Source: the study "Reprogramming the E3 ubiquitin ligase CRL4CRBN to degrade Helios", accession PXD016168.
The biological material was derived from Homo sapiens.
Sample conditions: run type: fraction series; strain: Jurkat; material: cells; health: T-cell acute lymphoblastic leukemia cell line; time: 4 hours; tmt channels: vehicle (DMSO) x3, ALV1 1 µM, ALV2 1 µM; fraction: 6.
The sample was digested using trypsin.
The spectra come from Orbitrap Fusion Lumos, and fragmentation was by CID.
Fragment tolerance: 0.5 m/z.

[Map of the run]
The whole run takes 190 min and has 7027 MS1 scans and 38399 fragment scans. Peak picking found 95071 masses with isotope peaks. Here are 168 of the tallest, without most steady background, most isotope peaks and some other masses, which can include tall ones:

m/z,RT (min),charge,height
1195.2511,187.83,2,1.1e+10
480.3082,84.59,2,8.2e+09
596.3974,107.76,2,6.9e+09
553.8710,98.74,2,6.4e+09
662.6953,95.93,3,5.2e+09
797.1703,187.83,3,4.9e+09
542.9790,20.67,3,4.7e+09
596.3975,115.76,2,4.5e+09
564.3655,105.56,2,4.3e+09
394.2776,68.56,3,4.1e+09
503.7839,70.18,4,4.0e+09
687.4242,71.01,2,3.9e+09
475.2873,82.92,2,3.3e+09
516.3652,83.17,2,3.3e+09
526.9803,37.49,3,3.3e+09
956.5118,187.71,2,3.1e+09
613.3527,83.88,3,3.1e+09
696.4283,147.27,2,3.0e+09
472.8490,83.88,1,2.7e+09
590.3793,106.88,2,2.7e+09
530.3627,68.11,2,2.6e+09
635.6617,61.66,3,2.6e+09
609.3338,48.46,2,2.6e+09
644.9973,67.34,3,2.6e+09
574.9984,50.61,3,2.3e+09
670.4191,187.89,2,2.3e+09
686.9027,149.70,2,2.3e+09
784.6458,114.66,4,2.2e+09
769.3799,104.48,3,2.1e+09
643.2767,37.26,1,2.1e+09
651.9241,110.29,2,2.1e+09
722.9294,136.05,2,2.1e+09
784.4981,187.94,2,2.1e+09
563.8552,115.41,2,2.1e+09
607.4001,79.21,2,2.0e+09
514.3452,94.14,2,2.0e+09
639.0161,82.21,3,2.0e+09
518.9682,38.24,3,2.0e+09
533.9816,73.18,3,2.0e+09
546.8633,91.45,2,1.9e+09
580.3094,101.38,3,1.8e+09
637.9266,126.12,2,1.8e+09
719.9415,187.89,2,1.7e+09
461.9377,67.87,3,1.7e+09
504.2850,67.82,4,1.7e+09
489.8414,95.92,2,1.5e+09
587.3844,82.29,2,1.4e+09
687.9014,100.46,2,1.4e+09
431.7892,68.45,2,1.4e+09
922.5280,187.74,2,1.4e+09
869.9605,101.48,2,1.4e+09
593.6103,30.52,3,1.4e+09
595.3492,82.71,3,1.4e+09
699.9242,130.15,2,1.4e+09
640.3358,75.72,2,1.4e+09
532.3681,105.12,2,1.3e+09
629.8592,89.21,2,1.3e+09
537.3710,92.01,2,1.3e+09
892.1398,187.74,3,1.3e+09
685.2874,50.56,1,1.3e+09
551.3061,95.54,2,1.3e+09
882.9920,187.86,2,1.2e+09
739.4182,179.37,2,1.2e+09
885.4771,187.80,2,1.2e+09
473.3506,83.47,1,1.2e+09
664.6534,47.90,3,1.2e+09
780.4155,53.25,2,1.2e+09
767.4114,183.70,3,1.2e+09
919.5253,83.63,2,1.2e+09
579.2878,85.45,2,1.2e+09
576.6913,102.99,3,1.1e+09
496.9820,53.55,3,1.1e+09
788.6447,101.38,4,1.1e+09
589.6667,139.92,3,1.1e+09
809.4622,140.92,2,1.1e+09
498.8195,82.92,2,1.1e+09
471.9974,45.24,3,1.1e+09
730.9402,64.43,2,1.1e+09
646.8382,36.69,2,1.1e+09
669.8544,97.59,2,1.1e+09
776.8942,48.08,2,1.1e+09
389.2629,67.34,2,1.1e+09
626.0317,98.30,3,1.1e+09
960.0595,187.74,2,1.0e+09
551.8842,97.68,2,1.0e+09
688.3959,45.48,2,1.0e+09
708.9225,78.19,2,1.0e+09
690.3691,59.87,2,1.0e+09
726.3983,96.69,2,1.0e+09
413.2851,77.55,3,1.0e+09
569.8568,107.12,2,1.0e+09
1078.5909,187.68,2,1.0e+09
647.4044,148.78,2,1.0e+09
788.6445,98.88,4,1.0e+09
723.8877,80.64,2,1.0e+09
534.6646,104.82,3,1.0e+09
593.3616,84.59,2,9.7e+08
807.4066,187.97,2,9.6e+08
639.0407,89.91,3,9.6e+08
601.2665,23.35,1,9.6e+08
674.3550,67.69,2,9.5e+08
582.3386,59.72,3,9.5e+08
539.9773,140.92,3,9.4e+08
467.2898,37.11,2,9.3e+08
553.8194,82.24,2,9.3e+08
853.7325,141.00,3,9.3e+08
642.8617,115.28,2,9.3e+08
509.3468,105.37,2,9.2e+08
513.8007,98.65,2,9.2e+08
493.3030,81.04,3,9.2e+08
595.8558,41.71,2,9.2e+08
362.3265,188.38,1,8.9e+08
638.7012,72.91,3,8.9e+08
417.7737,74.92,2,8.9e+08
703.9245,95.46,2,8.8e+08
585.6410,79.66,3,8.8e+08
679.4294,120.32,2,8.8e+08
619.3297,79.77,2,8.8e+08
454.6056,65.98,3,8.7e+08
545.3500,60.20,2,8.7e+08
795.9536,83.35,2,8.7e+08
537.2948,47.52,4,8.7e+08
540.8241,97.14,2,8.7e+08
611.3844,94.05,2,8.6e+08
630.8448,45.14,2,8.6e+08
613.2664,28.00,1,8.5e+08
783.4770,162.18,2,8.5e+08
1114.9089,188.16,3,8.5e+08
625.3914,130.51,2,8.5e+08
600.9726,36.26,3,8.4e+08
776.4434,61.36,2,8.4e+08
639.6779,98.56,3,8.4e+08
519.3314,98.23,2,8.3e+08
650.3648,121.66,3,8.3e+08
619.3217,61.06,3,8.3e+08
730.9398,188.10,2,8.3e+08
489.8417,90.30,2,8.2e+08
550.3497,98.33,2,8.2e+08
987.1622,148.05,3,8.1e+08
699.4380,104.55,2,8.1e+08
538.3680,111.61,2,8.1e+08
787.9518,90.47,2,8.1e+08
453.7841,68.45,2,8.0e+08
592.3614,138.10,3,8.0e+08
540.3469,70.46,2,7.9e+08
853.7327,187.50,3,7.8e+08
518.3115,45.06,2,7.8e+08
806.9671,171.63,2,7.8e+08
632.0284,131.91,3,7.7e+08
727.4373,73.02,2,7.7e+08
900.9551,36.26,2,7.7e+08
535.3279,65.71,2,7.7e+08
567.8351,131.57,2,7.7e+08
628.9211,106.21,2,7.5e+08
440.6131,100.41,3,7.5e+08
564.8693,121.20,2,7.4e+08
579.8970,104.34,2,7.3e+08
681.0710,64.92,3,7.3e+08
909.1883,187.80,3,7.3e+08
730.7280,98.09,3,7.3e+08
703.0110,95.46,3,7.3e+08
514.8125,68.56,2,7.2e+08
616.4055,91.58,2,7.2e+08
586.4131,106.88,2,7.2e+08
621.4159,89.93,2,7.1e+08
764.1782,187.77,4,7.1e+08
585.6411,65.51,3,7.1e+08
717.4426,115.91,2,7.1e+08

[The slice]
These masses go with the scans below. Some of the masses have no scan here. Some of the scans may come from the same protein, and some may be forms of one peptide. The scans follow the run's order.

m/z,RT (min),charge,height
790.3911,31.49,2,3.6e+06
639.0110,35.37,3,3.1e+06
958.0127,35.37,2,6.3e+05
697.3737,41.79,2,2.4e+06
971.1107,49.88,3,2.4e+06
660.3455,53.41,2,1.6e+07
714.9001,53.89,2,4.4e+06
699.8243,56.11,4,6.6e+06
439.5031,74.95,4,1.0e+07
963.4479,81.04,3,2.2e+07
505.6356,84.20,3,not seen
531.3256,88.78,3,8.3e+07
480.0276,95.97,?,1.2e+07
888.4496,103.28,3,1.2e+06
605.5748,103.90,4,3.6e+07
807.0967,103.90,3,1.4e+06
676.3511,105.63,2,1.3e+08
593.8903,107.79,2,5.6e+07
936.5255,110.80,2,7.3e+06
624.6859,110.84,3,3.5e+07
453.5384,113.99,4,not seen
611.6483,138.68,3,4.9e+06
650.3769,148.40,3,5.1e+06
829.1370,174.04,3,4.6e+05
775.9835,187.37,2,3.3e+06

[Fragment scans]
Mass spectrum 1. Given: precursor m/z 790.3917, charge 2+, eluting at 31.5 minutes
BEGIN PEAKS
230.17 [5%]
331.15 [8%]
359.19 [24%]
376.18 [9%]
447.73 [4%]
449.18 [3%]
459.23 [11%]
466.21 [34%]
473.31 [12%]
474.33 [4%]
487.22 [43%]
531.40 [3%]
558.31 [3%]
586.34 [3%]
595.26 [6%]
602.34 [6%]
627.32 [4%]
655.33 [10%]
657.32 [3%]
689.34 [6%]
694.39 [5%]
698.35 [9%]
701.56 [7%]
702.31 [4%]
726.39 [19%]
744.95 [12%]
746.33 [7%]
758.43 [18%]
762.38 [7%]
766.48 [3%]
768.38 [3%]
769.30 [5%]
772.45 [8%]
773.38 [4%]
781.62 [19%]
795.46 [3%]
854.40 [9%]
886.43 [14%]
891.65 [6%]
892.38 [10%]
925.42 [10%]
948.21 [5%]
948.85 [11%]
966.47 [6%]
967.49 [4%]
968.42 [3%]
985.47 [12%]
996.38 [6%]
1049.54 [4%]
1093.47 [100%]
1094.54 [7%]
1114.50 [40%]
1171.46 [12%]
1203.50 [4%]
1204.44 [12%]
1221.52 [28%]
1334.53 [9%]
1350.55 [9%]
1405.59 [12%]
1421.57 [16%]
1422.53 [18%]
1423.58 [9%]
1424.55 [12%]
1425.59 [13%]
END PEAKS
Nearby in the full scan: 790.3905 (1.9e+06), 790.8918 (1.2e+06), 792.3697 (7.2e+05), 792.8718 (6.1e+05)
Top candidate: [TMT6plex]-EQPAAC[Carbamidomethyl]VEGYAR (firm, 99%)
Protein: Peroxisome proliferator-activated receptor gamma coactivator-related protein 1 (PPRC1, Q5VV67)
Ion assignments: 331.15 is a1 | 359.19 is b1 | 449.18 is y4-NH3 | 459.23 is a2 | 466.21 is y4 | 487.22 is b2 | 595.26 is y5 | 602.34 is y11-H2O^2 | 627.32 is a4 | 655.33 is b4 | 694.39 is y6 | 698.35 is a5 | 726.39 is b5 | 781.62 is p-H2O^2 | 854.40 is y7 | 886.43 is b6 | 925.42 is y8 | 985.47 is b7 | 996.38 is y9 | 1093.47 is y10 | 1094.54 is y10 isotope | 1114.50 is b8 | 1171.46 is b9 | 1203.50 is y11-H2O | 1204.44 is y11-NH3 | 1221.52 is y11 | 1334.53 is b10 | 1405.59 is b11

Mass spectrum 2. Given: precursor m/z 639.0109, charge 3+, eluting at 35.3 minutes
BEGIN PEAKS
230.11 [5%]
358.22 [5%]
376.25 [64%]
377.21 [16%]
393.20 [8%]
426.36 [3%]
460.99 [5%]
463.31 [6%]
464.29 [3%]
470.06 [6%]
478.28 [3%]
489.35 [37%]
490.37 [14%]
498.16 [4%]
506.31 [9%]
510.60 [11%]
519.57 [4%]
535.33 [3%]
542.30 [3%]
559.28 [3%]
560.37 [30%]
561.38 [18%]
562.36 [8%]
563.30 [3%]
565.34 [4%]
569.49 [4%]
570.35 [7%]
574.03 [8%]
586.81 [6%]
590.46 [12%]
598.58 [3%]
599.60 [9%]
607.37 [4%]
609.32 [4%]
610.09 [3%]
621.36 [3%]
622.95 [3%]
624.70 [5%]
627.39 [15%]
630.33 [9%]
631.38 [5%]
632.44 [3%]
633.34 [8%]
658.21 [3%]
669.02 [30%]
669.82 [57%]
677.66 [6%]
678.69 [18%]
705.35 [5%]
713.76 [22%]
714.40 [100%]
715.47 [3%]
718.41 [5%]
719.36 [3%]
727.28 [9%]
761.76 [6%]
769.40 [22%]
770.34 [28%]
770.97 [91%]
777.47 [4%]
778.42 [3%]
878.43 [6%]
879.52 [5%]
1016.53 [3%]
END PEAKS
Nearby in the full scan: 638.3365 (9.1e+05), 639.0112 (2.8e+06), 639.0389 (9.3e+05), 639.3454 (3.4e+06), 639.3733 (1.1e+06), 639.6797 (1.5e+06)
Top candidate: [TMT6plex]-QPDAQPDSESAALK[TMT6plex] (firm, 99%)
Protein: Nuclear exosome regulator NRDE2 (NRDE2, Q9H7Z3)
Ion assignments: 376.25 is y1 | 377.21 is y1 isotope | 489.35 is y2 | 490.37 is y2 isotope | 560.37 is y3 | 570.35 is b3 | 574.03 is y9^2 | 590.46 is b9-H2O^2 | 599.60 is b9^2 | 678.69 is b11^2 | 713.76 is b12^2 | 718.41 is y5 | 769.40 is b5 | 770.34 is b13^2 or y13-H2O^2

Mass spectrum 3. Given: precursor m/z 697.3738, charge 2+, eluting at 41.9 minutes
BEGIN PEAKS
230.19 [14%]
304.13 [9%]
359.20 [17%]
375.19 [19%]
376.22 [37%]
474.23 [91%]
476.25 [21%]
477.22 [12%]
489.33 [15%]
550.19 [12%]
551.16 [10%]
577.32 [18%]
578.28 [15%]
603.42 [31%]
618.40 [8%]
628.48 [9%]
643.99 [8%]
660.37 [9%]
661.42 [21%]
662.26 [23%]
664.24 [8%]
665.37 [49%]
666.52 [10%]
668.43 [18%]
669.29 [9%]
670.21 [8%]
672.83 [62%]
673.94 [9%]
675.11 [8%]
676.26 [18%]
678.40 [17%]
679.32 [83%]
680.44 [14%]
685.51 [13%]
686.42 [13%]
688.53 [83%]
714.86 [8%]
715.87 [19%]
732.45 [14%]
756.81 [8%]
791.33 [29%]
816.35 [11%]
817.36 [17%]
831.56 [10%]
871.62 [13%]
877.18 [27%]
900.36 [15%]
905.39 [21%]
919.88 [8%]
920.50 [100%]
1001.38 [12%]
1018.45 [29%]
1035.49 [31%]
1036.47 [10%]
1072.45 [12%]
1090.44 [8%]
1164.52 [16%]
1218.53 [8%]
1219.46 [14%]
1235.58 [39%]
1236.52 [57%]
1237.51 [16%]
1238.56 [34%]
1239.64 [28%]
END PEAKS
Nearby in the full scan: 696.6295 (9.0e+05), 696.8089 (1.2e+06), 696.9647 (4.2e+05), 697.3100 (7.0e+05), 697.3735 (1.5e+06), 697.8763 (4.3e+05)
Top candidate: [TMT6plex]-EDGMENLK[TMT6plex] (firm, 99%)
Protein: Pleckstrin homology domain-containing family A member 8 (PLEKHA8, Q96JA3)
Ion assignments: 359.20 is b1 | 376.22 is y1 | 474.23 is b2 | 489.33 is y2 | 603.42 is y3 | 662.26 is b4 | 688.53 is p-H2O^2 | 732.45 is y4 | 791.33 is b5 | 905.39 is b6 | 920.50 is y6 | 1001.38 is b7-NH3 | 1018.45 is b7 | 1035.49 is y7 | 1036.47 is y7 isotope

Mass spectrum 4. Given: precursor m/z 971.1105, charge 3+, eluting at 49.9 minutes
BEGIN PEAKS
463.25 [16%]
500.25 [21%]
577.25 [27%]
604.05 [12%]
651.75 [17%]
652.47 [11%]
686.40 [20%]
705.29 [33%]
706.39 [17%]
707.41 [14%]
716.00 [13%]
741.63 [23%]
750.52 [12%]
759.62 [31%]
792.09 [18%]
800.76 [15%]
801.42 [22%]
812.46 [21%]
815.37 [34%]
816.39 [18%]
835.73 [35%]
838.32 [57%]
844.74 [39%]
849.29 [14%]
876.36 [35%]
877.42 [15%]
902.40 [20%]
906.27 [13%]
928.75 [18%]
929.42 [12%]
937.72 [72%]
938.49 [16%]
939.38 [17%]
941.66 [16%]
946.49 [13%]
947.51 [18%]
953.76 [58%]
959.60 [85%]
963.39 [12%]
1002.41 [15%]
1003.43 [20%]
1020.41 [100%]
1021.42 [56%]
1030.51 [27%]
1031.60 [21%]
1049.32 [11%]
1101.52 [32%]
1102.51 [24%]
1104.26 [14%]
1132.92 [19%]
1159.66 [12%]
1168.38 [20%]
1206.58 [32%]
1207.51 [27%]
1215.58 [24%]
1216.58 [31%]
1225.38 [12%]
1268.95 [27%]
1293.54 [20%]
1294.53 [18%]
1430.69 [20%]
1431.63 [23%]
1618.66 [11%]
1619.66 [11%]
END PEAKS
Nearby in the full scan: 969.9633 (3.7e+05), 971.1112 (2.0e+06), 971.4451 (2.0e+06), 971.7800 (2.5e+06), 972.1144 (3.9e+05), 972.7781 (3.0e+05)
Top candidate: [TMT6plex]-GGGVWESGAANSQSTSWGSGNGANSGGSR (firm, 99%)
Protein: Trinucleotide repeat-containing gene 6A protein (TNRC6A, Q8NDV7)
Ion assignments: 463.25 is y5 | 500.25 is b4 | 577.25 is y6 | 686.40 is b5 | 705.29 is y8 | 706.39 is y8 isotope | 716.00 is b13^2 | 741.63 is y16^2 | 750.52 is b14-H2O^2 | 759.62 is b14^2 | 815.37 is b6 | 816.39 is b6 isotope | 849.29 is y18^2 | 876.36 is y10 | 877.42 is y10 isotope | 902.40 is b7 | 906.27 is y19^2 | 937.72 is b17-H2O^2 | 941.66 is y20^2 | 946.49 is b17^2 | 959.60 is b8 | 963.39 is y11 | 1003.43 is y12-NH3 | 1020.41 is y12 | 1021.42 is y12 isotope | 1030.51 is b9 | 1031.60 is b9 isotope | 1049.32 is y23^2 | 1101.52 is b10 | 1102.51 is b10 isotope | 1104.26 is b21^2 | 1206.58 is y13 or y25^2 | 1215.58 is b11 | 1293.54 is y14 | 1294.53 is y14 isotope | 1430.69 is b13 | 1618.66 is b15 | 1619.66 is b15 isotope

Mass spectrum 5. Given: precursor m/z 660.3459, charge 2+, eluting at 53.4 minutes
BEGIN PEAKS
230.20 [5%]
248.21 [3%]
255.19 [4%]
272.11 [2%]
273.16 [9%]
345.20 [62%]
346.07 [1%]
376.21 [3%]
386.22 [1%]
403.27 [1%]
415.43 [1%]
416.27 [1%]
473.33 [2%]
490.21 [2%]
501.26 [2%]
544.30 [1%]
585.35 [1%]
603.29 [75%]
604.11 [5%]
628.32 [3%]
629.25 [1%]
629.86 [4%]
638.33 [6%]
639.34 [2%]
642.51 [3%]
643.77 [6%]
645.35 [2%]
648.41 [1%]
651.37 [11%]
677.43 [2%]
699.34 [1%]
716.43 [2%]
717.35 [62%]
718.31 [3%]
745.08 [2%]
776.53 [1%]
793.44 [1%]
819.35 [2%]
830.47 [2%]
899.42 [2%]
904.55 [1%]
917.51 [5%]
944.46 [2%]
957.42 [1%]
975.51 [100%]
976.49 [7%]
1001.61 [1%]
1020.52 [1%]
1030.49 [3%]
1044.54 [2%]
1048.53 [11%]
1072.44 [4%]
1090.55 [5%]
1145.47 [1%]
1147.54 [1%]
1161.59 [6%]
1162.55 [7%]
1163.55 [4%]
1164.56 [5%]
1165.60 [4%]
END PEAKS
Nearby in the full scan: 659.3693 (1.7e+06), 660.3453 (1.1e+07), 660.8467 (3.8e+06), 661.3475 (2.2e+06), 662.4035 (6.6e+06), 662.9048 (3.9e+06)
Top candidate: no reliable match

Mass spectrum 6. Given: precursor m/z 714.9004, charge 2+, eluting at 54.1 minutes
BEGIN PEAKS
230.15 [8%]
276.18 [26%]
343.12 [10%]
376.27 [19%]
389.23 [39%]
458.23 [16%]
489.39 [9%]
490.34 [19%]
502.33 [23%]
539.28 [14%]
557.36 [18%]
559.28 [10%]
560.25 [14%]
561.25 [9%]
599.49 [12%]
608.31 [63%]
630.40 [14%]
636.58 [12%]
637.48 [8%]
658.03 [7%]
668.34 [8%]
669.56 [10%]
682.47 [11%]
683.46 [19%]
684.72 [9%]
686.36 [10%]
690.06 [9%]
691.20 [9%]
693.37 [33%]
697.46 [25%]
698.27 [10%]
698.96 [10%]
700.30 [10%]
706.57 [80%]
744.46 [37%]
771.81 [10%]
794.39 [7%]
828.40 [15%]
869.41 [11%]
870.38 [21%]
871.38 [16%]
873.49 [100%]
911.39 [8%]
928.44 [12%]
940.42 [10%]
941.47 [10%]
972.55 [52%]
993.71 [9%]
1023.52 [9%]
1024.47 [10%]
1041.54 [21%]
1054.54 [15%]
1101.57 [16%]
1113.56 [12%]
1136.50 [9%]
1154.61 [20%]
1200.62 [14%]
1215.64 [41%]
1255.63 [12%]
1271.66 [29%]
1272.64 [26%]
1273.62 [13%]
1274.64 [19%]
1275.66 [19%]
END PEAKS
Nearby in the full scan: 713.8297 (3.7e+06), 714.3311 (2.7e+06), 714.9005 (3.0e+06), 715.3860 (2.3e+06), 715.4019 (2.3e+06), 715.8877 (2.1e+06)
Top candidate: [TMT6plex]-STC[Carbamidomethyl]NTFLK[TMT6plex] (good, 90%)
Protein: Pleckstrin homology domain-containing family A member 8 (PLEKHA8, Q96JA3) (or a close relative)
Ion assignments: 376.27 is y1 | 489.39 is y2 | 560.25 is b3-H2O | 636.58 is y3 | 940.42 is b6

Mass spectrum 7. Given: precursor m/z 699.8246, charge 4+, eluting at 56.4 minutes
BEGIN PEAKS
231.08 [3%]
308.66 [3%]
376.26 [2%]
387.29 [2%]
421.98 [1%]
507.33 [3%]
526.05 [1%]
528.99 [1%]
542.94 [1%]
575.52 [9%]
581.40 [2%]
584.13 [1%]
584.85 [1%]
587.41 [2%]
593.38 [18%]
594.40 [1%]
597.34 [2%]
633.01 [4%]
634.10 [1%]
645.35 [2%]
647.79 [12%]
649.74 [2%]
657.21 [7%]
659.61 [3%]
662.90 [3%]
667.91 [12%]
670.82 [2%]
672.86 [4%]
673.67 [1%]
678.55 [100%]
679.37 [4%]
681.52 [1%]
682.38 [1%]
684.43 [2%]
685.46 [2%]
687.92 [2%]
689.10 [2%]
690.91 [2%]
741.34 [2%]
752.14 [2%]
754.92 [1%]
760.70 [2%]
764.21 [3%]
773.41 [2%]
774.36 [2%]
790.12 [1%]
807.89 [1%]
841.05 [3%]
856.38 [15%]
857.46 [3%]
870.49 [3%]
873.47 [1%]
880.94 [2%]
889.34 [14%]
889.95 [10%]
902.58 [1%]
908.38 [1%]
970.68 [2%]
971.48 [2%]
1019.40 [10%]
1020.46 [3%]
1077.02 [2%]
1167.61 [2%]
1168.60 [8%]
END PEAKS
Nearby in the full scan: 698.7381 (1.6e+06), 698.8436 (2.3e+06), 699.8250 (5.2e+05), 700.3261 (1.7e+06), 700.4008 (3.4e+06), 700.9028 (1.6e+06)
Top candidate: [TMT6plex]-TSYC[Carbamidomethyl]DYPC[Carbamidomethyl]QQAHWPEHMK[TMT6plex] (firm, 99%)
Protein: Isoform 8 of MYND-type zinc finger-containing chromatin reader ZMYND8 (ZMYND8, Q9ULU4-8) (or a close relative)
Ion assignments: 387.29 is y4^2 | 507.33 is y2 | 581.40 is b3 | 593.38 is y12^3 | 633.01 is y8^2 | 647.79 is y13^3 | 687.92 is y9-H2O^2 | 773.41 is y4 | 841.05 is y11^2 | 856.38 is b5 | 857.46 is b5 isotope | 870.49 is y5 | 889.34 is y12^2 | 1019.40 is b6 | 1020.46 is b6 isotope | 1077.02 is b15^2

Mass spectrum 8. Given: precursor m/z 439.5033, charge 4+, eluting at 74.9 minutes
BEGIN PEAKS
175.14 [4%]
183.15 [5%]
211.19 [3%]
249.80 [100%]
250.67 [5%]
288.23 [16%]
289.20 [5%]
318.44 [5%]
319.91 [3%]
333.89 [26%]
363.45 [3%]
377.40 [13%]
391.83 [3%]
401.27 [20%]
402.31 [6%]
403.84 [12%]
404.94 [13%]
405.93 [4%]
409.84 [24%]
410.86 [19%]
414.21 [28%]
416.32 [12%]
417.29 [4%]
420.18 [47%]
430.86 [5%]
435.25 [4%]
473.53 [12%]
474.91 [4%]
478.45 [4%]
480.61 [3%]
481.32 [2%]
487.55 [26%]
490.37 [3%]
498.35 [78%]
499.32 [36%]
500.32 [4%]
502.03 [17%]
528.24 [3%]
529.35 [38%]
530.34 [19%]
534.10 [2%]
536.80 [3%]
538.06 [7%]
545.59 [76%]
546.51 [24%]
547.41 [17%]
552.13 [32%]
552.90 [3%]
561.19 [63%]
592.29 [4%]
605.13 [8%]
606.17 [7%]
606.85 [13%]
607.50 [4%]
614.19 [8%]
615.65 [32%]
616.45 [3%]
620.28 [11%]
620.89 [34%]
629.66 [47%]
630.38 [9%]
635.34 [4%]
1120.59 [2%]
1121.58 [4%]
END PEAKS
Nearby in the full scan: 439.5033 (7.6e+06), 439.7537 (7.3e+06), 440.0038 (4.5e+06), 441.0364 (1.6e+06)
Top candidate: [TMT6plex]-SVLHSGYFHPLLR (firm, 99%)
Protein: Delta-aminolevulinic acid dehydratase (ALAD, P13716)
Ion assignments: 175.14 is y1 | 249.80 is y4^2 | 288.23 is y2 | 318.44 is y5^2 | 333.89 is b4^2 | 377.40 is b5^2 | 391.83 is y6^2 | 401.27 is y3 | 402.31 is y3 isotope | 409.84 is y10^3 | 416.32 is b2 | 417.29 is b2 isotope | 420.18 is b9^3 | 473.53 is y7^2 | 481.32 is y4-NH3 | 487.55 is b7^2 | 498.35 is y4 | 502.03 is y8^2 | 529.35 is b3 | 545.59 is y9^2 | 552.13 is b8-H2O^2 | 561.19 is b8^2 | 614.19 is y10^2 | 620.28 is b9-H2O^2 | 629.66 is b9^2 | 635.34 is y5 | 1120.59 is b8

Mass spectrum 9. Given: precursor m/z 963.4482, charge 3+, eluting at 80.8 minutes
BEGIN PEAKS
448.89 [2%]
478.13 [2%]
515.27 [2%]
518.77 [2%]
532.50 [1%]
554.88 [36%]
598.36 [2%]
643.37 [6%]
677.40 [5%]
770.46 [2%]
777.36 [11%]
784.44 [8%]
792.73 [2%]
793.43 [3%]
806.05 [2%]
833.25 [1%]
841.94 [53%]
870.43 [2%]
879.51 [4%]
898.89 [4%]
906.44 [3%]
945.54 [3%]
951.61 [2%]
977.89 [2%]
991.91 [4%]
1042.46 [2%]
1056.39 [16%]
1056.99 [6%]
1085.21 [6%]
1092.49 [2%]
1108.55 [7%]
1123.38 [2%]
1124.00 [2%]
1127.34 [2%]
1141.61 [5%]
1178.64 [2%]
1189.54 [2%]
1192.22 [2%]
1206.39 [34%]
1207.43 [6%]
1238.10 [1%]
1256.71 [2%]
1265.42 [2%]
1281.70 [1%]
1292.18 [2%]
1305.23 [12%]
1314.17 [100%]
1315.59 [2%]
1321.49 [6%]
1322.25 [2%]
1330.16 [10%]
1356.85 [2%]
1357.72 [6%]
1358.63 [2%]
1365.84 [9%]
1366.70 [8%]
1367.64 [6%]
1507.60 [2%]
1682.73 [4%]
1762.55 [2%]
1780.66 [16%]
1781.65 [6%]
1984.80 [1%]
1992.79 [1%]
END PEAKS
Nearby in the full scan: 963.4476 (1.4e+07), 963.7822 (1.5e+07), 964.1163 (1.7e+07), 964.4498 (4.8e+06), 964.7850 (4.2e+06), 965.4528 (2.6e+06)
Top candidate: [TMT6plex]-PSTQPRPDSWGEDNWEGLETDSR (firm, 99%)
Protein: N-terminal kinase-like protein (SCYL1, Q96KG9)
Ion assignments: 478.13 is y4 | 515.27 is b3 | 554.88 is b8^2 | 643.37 is b4 | 777.36 is y7 | 784.44 is b12^2 | 841.94 is b13^2 | 879.51 is b6-NH3 | 898.89 is b14^2 | 906.44 is y8 | 991.91 is b15^2 | 1056.39 is b16^2 | 1085.21 is b17^2 | 1092.49 is y9 | 1108.55 is b8 | 1123.38 is y19^2 | 1141.61 is b18^2 | 1189.54 is y10-NH3 | 1206.39 is y10 | 1207.43 is y10 isotope | 1305.23 is b21-H2O^2 | 1314.17 is b21^2 | 1321.49 is y11 | 1357.72 is b22^2 | 1507.60 is y13 | 1682.73 is b13 | 1780.66 is y15 | 1781.65 is y15 isotope | 1992.79 is y17

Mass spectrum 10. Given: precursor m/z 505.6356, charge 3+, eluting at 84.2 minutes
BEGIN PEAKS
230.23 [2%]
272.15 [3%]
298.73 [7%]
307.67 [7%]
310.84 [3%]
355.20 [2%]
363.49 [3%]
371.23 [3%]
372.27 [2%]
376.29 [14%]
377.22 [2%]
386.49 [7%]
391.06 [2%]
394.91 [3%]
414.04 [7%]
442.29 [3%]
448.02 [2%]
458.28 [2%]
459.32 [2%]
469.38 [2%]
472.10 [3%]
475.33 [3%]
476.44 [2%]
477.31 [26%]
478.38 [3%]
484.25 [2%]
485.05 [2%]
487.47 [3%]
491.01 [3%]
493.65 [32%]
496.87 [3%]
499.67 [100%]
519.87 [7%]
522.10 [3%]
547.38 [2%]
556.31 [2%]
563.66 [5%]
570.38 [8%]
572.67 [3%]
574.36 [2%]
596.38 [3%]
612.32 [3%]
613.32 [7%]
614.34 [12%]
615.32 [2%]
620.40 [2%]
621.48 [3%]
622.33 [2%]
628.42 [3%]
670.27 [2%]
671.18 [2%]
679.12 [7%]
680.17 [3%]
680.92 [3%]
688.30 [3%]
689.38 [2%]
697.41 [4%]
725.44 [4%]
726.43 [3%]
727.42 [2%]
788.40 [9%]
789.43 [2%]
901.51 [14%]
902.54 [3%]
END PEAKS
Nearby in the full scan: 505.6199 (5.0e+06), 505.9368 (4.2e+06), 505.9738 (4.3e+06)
Top candidate: [TMT6plex]-VIWC[Carbamidomethyl]LHTK[TMT6plex] (firm, 99%)
Protein: Nuclear exosome regulator NRDE2 (NRDE2, Q9H7Z3)
Ion assignments: 376.29 is y1 | 377.22 is y1 isotope | 442.29 is b2 | 459.32 is y2-H2O | 477.31 is y2 | 478.38 is y2 isotope | 499.67 is p-H2O^3 | 519.87 is b6^2 | 570.38 is b7^2 | 596.38 is y3-H2O | 614.34 is y3 | 615.32 is y3 isotope | 628.42 is b3 | 788.40 is b4 | 789.43 is b4 isotope | 901.51 is b5 | 902.54 is b5 isotope

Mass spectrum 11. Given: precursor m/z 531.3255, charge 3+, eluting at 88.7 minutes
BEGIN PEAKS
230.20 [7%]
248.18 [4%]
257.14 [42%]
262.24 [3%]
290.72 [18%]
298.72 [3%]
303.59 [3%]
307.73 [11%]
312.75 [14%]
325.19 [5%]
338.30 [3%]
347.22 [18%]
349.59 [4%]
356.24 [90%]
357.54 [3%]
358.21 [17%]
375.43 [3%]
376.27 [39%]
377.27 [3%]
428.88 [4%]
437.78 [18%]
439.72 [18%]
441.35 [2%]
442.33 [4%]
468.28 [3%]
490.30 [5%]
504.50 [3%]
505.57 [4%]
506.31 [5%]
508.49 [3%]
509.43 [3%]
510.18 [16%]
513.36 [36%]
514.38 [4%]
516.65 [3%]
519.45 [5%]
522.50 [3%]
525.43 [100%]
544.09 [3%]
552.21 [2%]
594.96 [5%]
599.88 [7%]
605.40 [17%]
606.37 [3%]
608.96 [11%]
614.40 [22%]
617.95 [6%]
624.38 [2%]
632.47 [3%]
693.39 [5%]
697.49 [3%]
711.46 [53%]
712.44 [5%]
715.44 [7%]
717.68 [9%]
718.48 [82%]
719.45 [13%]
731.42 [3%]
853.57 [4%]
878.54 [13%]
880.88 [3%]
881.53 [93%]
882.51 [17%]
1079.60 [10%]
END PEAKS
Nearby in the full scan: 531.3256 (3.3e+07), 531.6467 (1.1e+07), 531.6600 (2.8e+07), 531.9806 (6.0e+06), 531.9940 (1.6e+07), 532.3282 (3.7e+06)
Top candidate: [TMT6plex]-VLYLYPTHK[TMT6plex] (firm, 99%)
Protein: Zinc finger CCCH-type with G patch domain-containing protein (ZGPAT, Q8N5A5)
Ion assignments: 257.14 is y2^2 | 307.73 is y3^2 | 347.22 is y4-H2O^2 | 356.24 is y4^2 | 358.21 is y1-H2O | 376.27 is y1 | 377.27 is y1 isotope | 437.78 is y5^2 | 441.35 is b5^2 | 442.33 is b2 | 513.36 is y2 | 514.38 is y2 isotope | 525.43 is p-H2O^3 | 605.40 is b3 | 606.37 is b3 isotope | 608.96 is b8^2 | 614.40 is y3 | 632.47 is y8^2 | 693.39 is y4-H2O | 711.46 is y4 | 712.44 is y4 isotope | 718.48 is b4 | 719.45 is b4 isotope | 881.53 is b5 | 882.51 is b5 isotope | 1079.60 is b7

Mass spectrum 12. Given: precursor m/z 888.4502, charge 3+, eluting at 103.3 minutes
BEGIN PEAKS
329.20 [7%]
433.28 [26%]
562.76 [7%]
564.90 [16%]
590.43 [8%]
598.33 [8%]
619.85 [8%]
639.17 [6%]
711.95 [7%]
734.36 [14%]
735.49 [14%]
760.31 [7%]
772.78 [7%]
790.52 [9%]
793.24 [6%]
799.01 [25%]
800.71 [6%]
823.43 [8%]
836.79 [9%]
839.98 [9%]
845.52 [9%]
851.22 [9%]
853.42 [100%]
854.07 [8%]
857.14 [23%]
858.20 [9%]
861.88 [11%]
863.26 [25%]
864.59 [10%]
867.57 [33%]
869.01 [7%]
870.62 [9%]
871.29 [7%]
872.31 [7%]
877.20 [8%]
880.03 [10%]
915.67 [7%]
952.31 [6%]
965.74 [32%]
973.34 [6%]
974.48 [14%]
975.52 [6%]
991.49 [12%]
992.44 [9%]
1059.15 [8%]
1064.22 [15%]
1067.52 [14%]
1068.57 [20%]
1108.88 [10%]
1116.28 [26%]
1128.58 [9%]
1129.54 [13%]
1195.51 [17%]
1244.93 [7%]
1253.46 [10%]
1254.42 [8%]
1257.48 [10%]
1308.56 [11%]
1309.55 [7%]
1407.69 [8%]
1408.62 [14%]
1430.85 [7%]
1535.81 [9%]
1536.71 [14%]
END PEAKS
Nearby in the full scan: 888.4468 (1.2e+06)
Top candidate: [TMT6plex]-TVC[Carbamidomethyl]NFTDGALVQHQEWDGK[TMT6plex] (firm, 99%)
Protein: Fatty acid-binding protein 5 (FABP5, Q01469) (or a close relative)
Ion assignments: 433.28 is y2 | 562.76 is b8^2 | 564.90 is y7^2 | 590.43 is b3 | 598.33 is b9^2 | 734.36 is y4 | 799.01 is y12^2 | 823.43 is a5 | 836.79 is b13^2 | 863.26 is y5 | 952.31 is b6 | 965.74 is b15^2 | 974.48 is y6-NH3 | 975.52 is y6-NH3 isotope | 991.49 is y6 | 992.44 is y6 isotope | 1067.52 is b7 | 1116.28 is b17^2 | 1128.58 is y7 | 1195.51 is b9 | 1308.56 is b10 | 1309.55 is b10 isotope | 1407.69 is b11 | 1535.81 is b12

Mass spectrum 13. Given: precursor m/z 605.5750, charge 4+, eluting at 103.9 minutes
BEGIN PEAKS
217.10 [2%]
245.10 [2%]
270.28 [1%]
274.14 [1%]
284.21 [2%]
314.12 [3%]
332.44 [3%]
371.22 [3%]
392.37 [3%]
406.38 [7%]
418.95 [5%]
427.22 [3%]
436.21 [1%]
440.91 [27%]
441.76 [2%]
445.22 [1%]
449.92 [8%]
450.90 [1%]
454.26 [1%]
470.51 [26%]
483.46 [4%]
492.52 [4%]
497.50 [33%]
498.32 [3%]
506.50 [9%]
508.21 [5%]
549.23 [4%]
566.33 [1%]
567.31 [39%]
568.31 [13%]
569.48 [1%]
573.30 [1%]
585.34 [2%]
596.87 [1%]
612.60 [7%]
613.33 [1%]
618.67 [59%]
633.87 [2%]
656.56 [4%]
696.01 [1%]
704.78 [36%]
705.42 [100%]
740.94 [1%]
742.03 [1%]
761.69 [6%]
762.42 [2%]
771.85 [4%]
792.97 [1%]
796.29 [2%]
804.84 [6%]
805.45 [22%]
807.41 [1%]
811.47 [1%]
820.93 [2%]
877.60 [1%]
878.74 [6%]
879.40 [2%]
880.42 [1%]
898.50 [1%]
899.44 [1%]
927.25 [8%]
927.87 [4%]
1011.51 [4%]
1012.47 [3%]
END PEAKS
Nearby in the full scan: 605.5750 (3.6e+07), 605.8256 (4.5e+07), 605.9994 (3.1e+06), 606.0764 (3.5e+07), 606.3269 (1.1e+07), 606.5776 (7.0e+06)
Top candidate: [TMT6plex]-HSLPFSLPSQMEPRPDVPR (firm, 99%)
Protein: E3 ubiquitin-protein ligase CBL (CBL, P22681)
Ion assignments: 371.22 is y3 | 406.38 is b5^2 | 418.95 is y7^2 | 440.91 is b6-H2O^2 | 449.92 is b6^2 | 470.51 is y12^3 | 483.46 is y8^2 | 506.50 is b7^2 | 567.31 is b3 | 568.31 is b3 isotope | 618.67 is y16^3 | 656.56 is y11^2 | 704.78 is y12^2 | 761.69 is y13^2 | 804.84 is y14^2 | 878.74 is y15^2 | 927.25 is y16^2 | 1011.51 is b7 | 1012.47 is b7 isotope

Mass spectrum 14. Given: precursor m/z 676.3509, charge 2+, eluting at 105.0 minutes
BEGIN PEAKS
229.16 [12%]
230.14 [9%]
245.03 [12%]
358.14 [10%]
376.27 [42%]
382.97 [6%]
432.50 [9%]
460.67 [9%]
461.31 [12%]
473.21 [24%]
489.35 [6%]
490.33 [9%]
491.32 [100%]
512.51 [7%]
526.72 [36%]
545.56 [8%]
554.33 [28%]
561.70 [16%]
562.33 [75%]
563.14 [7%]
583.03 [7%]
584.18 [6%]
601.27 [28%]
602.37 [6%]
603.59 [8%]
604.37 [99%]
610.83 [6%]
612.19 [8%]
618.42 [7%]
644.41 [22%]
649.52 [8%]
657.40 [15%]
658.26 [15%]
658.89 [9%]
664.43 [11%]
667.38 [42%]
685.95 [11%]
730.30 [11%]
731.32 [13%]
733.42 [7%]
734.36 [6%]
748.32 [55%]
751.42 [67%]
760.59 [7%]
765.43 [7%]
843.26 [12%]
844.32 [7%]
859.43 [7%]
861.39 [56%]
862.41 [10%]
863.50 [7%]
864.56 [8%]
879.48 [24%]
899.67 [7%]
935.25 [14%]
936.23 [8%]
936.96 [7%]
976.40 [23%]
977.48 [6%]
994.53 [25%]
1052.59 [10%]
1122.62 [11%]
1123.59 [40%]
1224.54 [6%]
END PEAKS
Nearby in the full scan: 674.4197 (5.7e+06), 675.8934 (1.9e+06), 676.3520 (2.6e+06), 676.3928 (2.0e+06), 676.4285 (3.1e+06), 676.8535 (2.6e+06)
Top candidate: DELDQFLDK[TMT6plex] (firm, 99%)
Protein: Ribosome biogenesis protein BOP1 (BOP1, Q14137)
Ion assignments: 245.03 is b2 | 358.14 is b3 | 376.27 is y1 | 473.21 is b4 | 491.32 is y2 | 554.33 is y7^2 | 601.27 is b5 | 602.37 is b5 isotope | 604.37 is y3 | 667.38 is p-H2O^2 | 730.30 is b6-H2O | 731.32 is b6-NH3 | 733.42 is y4-H2O | 748.32 is b6 | 751.42 is y4 | 861.39 is b7 | 862.41 is b7 isotope | 879.48 is y5 | 976.40 is b8 | 994.53 is y6

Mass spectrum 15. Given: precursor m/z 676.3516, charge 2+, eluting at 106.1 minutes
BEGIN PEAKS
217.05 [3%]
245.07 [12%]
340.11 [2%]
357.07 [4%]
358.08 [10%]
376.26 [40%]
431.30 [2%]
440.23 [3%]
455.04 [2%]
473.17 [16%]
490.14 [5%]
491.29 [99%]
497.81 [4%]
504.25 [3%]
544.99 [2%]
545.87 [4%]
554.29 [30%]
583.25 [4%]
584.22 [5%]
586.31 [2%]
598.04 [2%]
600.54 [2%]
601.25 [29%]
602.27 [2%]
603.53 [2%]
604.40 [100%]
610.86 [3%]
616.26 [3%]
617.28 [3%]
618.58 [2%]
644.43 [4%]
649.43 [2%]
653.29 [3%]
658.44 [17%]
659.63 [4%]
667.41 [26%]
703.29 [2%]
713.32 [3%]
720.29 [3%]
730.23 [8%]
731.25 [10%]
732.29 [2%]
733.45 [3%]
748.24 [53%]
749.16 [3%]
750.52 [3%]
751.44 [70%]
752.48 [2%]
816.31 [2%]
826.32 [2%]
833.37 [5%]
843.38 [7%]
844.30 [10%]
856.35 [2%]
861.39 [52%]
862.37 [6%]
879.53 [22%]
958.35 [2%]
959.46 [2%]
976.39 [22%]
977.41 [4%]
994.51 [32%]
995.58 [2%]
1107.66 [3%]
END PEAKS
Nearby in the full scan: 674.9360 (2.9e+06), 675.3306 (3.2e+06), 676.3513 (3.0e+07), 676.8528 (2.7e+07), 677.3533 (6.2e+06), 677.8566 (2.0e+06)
The same precursor as scan 14. Shared peaks include scan 14's b8, y1, y2, y3, y4, y5, y6 and y7^2.
Top candidate: DELDQFLDK[TMT6plex] (firm, 99%)
Protein: Ribosome biogenesis protein BOP1 (BOP1, Q14137)
Ion assignments: 217.05 is a2 | 245.07 is b2 | 340.11 is b3-H2O | 358.08 is b3 | 376.26 is y1 | 440.23 is y5^2 | 473.17 is b4 | 491.29 is y2 | 497.81 is y6^2 | 554.29 is y7^2 | 583.25 is b5-H2O | 584.22 is b5-NH3 | 586.31 is y3-H2O | 601.25 is b5 | 602.27 is b5 isotope | 604.40 is y3 | 667.41 is p-H2O^2 | 720.29 is a6 | 730.23 is b6-H2O | 731.25 is b6-NH3 | 732.29 is b6-NH3 isotope | 733.45 is y4-H2O | 748.24 is b6 | 749.16 is b6 isotope | 751.44 is y4 | 752.48 is y4 isotope | 833.37 is a7 | 843.38 is b7-H2O | 844.30 is b7-NH3 | 861.39 is b7 | 862.37 is b7 isotope | 879.53 is y5 | 958.35 is b8-H2O | 976.39 is b8 | 994.51 is y6 | 995.58 is y6 isotope | 1107.66 is y7

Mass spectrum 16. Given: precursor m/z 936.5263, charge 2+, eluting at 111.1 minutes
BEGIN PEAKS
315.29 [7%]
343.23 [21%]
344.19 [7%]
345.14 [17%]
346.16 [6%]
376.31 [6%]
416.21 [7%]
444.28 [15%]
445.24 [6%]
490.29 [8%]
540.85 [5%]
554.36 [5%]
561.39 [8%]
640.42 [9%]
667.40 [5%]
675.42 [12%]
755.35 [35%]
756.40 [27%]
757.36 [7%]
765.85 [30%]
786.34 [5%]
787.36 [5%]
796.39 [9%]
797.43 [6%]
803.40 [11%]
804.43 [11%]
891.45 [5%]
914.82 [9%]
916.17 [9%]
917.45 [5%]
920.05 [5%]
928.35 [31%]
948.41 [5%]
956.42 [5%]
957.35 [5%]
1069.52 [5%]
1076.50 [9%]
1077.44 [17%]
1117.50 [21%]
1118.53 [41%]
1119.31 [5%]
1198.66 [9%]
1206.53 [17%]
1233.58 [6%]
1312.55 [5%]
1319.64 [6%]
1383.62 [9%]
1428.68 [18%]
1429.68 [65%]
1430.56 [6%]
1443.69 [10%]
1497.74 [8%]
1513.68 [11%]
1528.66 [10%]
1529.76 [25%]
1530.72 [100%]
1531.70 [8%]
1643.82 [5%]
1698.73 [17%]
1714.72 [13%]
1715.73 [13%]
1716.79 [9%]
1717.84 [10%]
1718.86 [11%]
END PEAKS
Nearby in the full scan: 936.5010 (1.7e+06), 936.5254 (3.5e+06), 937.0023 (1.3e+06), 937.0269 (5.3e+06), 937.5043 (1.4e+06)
Top candidate: [TMT6plex]-LPNLEC[Carbamidomethyl]IQNANK[TMT6plex] (firm, 99%)
Protein: E3 ubiquitin-protein ligase UBR5 (UBR5, O95071)
Ion assignments: 315.29 is a1 | 343.23 is b1 | 376.31 is y1 | 490.29 is y2 | 554.36 is b3 | 561.39 is y3 | 667.40 is b4 | 675.42 is y4 | 765.85 is y11^2 | 786.34 is y5-NH3 | 796.39 is b5 | 797.43 is b5 isotope | 803.40 is y5 | 928.35 is p-NH3^2 | 956.42 is b6 | 1069.52 is b7 | 1076.50 is y7 | 1529.76 is y11

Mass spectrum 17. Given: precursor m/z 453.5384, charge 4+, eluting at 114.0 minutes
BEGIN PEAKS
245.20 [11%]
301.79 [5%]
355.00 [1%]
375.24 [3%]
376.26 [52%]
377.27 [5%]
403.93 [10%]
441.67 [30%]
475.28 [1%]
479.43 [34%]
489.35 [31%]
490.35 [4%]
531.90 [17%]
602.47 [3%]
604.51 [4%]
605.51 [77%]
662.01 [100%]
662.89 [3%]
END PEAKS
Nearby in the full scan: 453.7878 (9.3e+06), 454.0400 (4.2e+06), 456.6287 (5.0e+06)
Top candidate: [TMT6plex]-HSRPEIIFLLK[TMT6plex] (firm, 99%)
Protein: Sister chromatid cohesion protein DCC1 (DSCC1, Q9BVC3)
Ion assignments: 245.20 is y2^2 | 301.79 is y3^2 | 375.24 is y4^2 | 376.26 is y1 | 377.27 is y1 isotope | 403.93 is b8^3 | 441.67 is b9^3 | 479.43 is b10^3 | 489.35 is y2 | 490.35 is y2 isotope | 531.90 is b7^2 | 602.47 is y3 | 605.51 is b8^2 | 662.01 is b9^2

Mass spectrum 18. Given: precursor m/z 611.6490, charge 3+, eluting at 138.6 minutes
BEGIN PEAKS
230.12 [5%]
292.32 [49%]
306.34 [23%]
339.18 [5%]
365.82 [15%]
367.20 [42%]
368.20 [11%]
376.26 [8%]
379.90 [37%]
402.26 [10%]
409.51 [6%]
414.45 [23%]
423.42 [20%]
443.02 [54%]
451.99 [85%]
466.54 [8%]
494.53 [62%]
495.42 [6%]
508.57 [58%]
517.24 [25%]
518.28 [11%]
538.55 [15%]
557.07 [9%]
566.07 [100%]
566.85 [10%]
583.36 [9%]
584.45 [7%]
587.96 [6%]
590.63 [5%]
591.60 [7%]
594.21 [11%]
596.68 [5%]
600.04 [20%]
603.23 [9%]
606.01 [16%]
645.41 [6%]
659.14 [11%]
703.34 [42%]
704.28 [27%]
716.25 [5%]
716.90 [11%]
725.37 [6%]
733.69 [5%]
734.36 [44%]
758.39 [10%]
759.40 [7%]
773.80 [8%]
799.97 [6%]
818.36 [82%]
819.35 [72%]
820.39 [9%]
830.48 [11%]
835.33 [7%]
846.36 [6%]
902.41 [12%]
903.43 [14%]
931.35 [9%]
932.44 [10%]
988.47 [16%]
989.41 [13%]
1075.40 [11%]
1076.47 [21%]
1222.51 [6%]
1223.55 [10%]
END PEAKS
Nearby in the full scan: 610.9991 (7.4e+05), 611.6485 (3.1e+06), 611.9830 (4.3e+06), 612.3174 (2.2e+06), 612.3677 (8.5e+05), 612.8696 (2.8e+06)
Top candidate: [TMT6plex]-HPFFSGIDWDNIR (firm, 99%)
Protein: Serine/threonine-protein kinase MRCK alpha (CDC42BPA, Q5VT25)
Ion assignments: 306.34 is b3^2 | 339.18 is a1 | 367.20 is b1 | 368.20 is b1 isotope | 379.90 is b4^2 | 402.26 is y3 | 423.42 is b5^2 | 451.99 is b6^2 | 466.54 is y7^2 | 494.53 is y8^2 | 508.57 is b7^2 | 517.24 is y4 | 518.28 is y4 isotope | 538.55 is y9^2 | 566.07 is b8^2 | 583.36 is a3 | 606.01 is p-H2O^3 | 659.14 is b9^2 | 703.34 is y5 | 716.25 is b10^2 | 733.69 is y12^2 | 758.39 is b4 | 773.80 is b11^2 | 818.36 is y6 | 902.41 is b6 | 931.35 is y7 | 988.47 is y8 | 1075.40 is y9 | 1222.51 is y10

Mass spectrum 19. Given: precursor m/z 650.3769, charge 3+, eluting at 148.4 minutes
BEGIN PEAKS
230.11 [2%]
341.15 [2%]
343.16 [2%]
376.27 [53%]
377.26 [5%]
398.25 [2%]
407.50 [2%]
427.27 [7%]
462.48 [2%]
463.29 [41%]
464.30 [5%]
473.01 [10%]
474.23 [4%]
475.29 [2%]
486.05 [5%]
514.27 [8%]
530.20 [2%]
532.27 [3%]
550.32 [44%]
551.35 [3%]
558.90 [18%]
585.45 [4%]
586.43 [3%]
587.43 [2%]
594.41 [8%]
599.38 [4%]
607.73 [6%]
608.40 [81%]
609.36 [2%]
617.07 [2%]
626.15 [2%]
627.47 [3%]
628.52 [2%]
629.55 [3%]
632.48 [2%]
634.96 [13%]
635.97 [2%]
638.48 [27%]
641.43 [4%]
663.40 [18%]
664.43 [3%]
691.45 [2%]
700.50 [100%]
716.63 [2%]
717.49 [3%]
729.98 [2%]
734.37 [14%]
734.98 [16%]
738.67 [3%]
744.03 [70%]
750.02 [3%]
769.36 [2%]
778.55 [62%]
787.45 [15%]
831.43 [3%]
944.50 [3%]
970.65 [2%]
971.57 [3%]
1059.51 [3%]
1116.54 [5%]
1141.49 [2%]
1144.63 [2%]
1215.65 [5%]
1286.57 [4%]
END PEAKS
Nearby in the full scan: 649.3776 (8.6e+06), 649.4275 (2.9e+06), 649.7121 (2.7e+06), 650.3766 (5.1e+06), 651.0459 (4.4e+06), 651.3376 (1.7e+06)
Top candidate: [TMT6plex]-SVGLMNIDGVAISSK[TMT6plex] (firm, 99%)
Protein: Nuclear exosome regulator NRDE2 (NRDE2, Q9H7Z3)
Ion assignments: 376.27 is y1 | 377.26 is y1 isotope | 463.29 is y2 | 464.30 is y2 isotope | 473.01 is b7^2 | 532.27 is y3-H2O | 550.32 is y3 | 551.35 is y3 isotope | 558.90 is b9^2 | 599.38 is b10-H2O^2 | 608.40 is b10^2 | 634.96 is b11-H2O^2 | 663.40 is y4 | 664.43 is y4 isotope | 700.50 is b12^2 | 729.98 is y12-H2O^2 | 734.37 is y5 | 734.98 is b13-H2O^2 | 744.03 is b13^2 | 778.55 is b14-H2O^2 | 787.45 is b14^2 | 831.43 is b6 | 944.50 is b7 | 1059.51 is b8 | 1116.54 is b9 | 1215.65 is b10 | 1286.57 is b11

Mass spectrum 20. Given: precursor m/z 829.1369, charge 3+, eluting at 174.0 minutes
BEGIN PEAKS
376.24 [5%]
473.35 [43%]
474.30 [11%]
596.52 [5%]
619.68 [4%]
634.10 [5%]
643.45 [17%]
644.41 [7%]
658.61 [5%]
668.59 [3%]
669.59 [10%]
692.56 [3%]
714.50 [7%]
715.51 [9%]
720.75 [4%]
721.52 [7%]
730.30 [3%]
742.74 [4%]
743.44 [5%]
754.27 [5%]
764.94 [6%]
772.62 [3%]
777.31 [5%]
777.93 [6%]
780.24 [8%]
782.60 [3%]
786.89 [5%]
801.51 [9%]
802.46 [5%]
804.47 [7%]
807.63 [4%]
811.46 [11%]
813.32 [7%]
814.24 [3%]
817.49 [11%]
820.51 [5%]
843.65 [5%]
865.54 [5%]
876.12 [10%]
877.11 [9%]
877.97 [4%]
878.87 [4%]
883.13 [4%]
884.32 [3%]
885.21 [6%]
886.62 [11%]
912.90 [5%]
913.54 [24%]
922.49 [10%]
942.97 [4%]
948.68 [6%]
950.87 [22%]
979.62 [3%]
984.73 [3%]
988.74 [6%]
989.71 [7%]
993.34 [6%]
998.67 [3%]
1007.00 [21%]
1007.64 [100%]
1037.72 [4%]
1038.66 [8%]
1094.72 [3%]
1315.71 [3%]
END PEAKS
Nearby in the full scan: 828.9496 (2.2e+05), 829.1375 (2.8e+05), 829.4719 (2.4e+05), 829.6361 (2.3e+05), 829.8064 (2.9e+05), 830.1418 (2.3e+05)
Top candidate: [TMT6plex]-NNPLYHAGAVAFSISAGIPK[TMT6plex] (firm, 99%)
Protein: E3 ubiquitin-protein ligase UBR5 (UBR5, O95071)
Ion assignments: 376.24 is y1 | 473.35 is y2 | 474.30 is y2 isotope | 634.10 is b10^2 | 643.45 is y4 | 644.41 is y4 isotope | 668.59 is b4 | 669.59 is b11^2 | 714.50 is y5 | 801.51 is y6 | 802.46 is y6 isotope | 886.62 is b15^2 | 950.87 is b17^2 | 1007.00 is b18^2

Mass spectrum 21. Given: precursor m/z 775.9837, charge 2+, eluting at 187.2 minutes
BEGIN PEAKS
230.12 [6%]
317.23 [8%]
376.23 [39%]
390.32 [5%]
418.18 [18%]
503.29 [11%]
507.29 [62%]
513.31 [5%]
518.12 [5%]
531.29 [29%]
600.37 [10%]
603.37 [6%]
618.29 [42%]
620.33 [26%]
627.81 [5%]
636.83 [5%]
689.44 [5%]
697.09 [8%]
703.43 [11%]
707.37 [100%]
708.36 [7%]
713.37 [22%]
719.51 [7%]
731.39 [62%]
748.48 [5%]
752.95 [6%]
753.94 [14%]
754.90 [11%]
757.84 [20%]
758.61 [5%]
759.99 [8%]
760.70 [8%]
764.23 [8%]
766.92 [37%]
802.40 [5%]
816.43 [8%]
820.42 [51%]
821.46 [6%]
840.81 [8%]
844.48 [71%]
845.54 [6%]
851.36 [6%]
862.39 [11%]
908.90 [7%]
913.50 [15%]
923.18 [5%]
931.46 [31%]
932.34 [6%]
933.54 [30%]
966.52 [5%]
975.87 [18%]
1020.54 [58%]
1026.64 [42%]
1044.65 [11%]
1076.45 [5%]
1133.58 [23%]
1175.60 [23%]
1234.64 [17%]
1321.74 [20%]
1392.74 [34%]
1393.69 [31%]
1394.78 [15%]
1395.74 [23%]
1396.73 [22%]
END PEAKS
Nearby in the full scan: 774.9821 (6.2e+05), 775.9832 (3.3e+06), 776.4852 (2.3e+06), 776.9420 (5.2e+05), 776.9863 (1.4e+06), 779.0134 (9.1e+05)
Top candidate: [TMT6plex]-STLSLISIMK[TMT6plex] (firm, 99%)
Protein: Probable tRNA (uracil-O(2)-)-methyltransferase (TRMT44, Q8IYL2)
Ion assignments: 317.23 is b1 | 376.23 is y1 | 390.32 is a2 | 418.18 is b2 | 503.29 is a3 | 507.29 is y2 | 513.31 is b3-H2O | 531.29 is b3 | 600.37 is b4-H2O | 603.37 is y3-NH3 | 618.29 is b4 | 620.33 is y3 | 689.44 is y4-H2O | 703.43 is a5 | 707.37 is y4 | 708.36 is y4 isotope | 713.37 is b5-H2O | 731.39 is b5 | 766.92 is p-H2O^2 | 802.40 is y5-H2O | 816.43 is a6 | 820.42 is y5 | 821.46 is y5 isotope | 844.48 is b6 | 845.54 is b6 isotope | 913.50 is b7-H2O | 931.46 is b7 | 932.34 is b7 isotope | 933.54 is y6 | 1020.54 is y7 | 1026.64 is b8-H2O | 1044.65 is b8 | 1133.58 is y8 | 1175.60 is b9 | 1234.64 is y9

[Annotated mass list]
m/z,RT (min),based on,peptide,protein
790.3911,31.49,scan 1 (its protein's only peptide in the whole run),[TMT6plex]-EQPAAC[Carbamidomethyl]VEGYAR,PPRC1 (rests on one peptide)
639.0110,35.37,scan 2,[TMT6plex]-QPDAQPDSESAALK[TMT6plex],NRDE2
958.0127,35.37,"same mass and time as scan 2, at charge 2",[TMT6plex]-QPDAQPDSESAALK[TMT6plex],NRDE2
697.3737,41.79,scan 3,[TMT6plex]-EDGMENLK[TMT6plex],PLEKHA8
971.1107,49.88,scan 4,[TMT6plex]-GGGVWESGAANSQSTSWGSGNGANSGGSR,TNRC6A
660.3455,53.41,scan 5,unlabelled,-
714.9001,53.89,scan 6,[TMT6plex]-STC[Carbamidomethyl]NTFLK[TMT6plex],PLEKHA8 (or a close relative)
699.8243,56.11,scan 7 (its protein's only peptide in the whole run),[TMT6plex]-TSYC[Carbamidomethyl]DYPC[Carbamidomethyl]QQAHWPEHMK[TMT6plex],ZMYND8 (or a close relative) (rests on one peptide)
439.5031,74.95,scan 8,[TMT6plex]-SVLHSGYFHPLLR,ALAD
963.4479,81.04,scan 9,[TMT6plex]-PSTQPRPDSWGEDNWEGLETDSR,SCYL1
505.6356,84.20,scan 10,[TMT6plex]-VIWC[Carbamidomethyl]LHTK[TMT6plex],NRDE2
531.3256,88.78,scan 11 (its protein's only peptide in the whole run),[TMT6plex]-VLYLYPTHK[TMT6plex],ZGPAT (rests on one peptide)
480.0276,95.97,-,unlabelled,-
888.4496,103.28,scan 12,[TMT6plex]-TVC[Carbamidomethyl]NFTDGALVQHQEWDGK[TMT6plex],FABP5 (or a close relative)
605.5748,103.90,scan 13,[TMT6plex]-HSLPFSLPSQMEPRPDVPR,CBL
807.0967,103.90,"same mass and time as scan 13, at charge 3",[TMT6plex]-HSLPFSLPSQMEPRPDVPR,CBL
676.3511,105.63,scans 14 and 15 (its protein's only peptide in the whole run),DELDQFLDK[TMT6plex],BOP1 (rests on one peptide)
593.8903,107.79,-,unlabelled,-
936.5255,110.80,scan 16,[TMT6plex]-LPNLEC[Carbamidomethyl]IQNANK[TMT6plex],UBR5
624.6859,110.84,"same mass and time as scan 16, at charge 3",[TMT6plex]-LPNLEC[Carbamidomethyl]IQNANK[TMT6plex],UBR5
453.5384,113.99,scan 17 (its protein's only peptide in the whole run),[TMT6plex]-HSRPEIIFLLK[TMT6plex],DSCC1 (rests on one peptide)
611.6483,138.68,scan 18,[TMT6plex]-HPFFSGIDWDNIR,CDC42BPA
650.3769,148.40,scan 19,[TMT6plex]-SVGLMNIDGVAISSK[TMT6plex],NRDE2
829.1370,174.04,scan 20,[TMT6plex]-NNPLYHAGAVAFSISAGIPK[TMT6plex],UBR5
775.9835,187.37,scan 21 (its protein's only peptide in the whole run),[TMT6plex]-STLSLISIMK[TMT6plex],TRMT44 (rests on one peptide)

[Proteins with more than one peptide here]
- Scans 2, 10 and 19: 3 peptides of Nuclear exosome regulator NRDE2 (NRDE2, Q9H7Z3). These scans cover residues 228-242, 295-308 and 744-751 of its 1164 residues.
- Scans 3 and 6: 2 peptides of Pleckstrin homology domain-containing family A member 8 (PLEKHA8, Q96JA3). These scans cover residues 157-164 and 273-280 of its 519 residues. 1 of the peptides could also come from a close relative.
- Scans 16 and 20: 2 peptides of E3 ubiquitin-protein ligase UBR5 (UBR5, O95071). These scans cover residues 538-557 and 2309-2320 of its 2799 residues.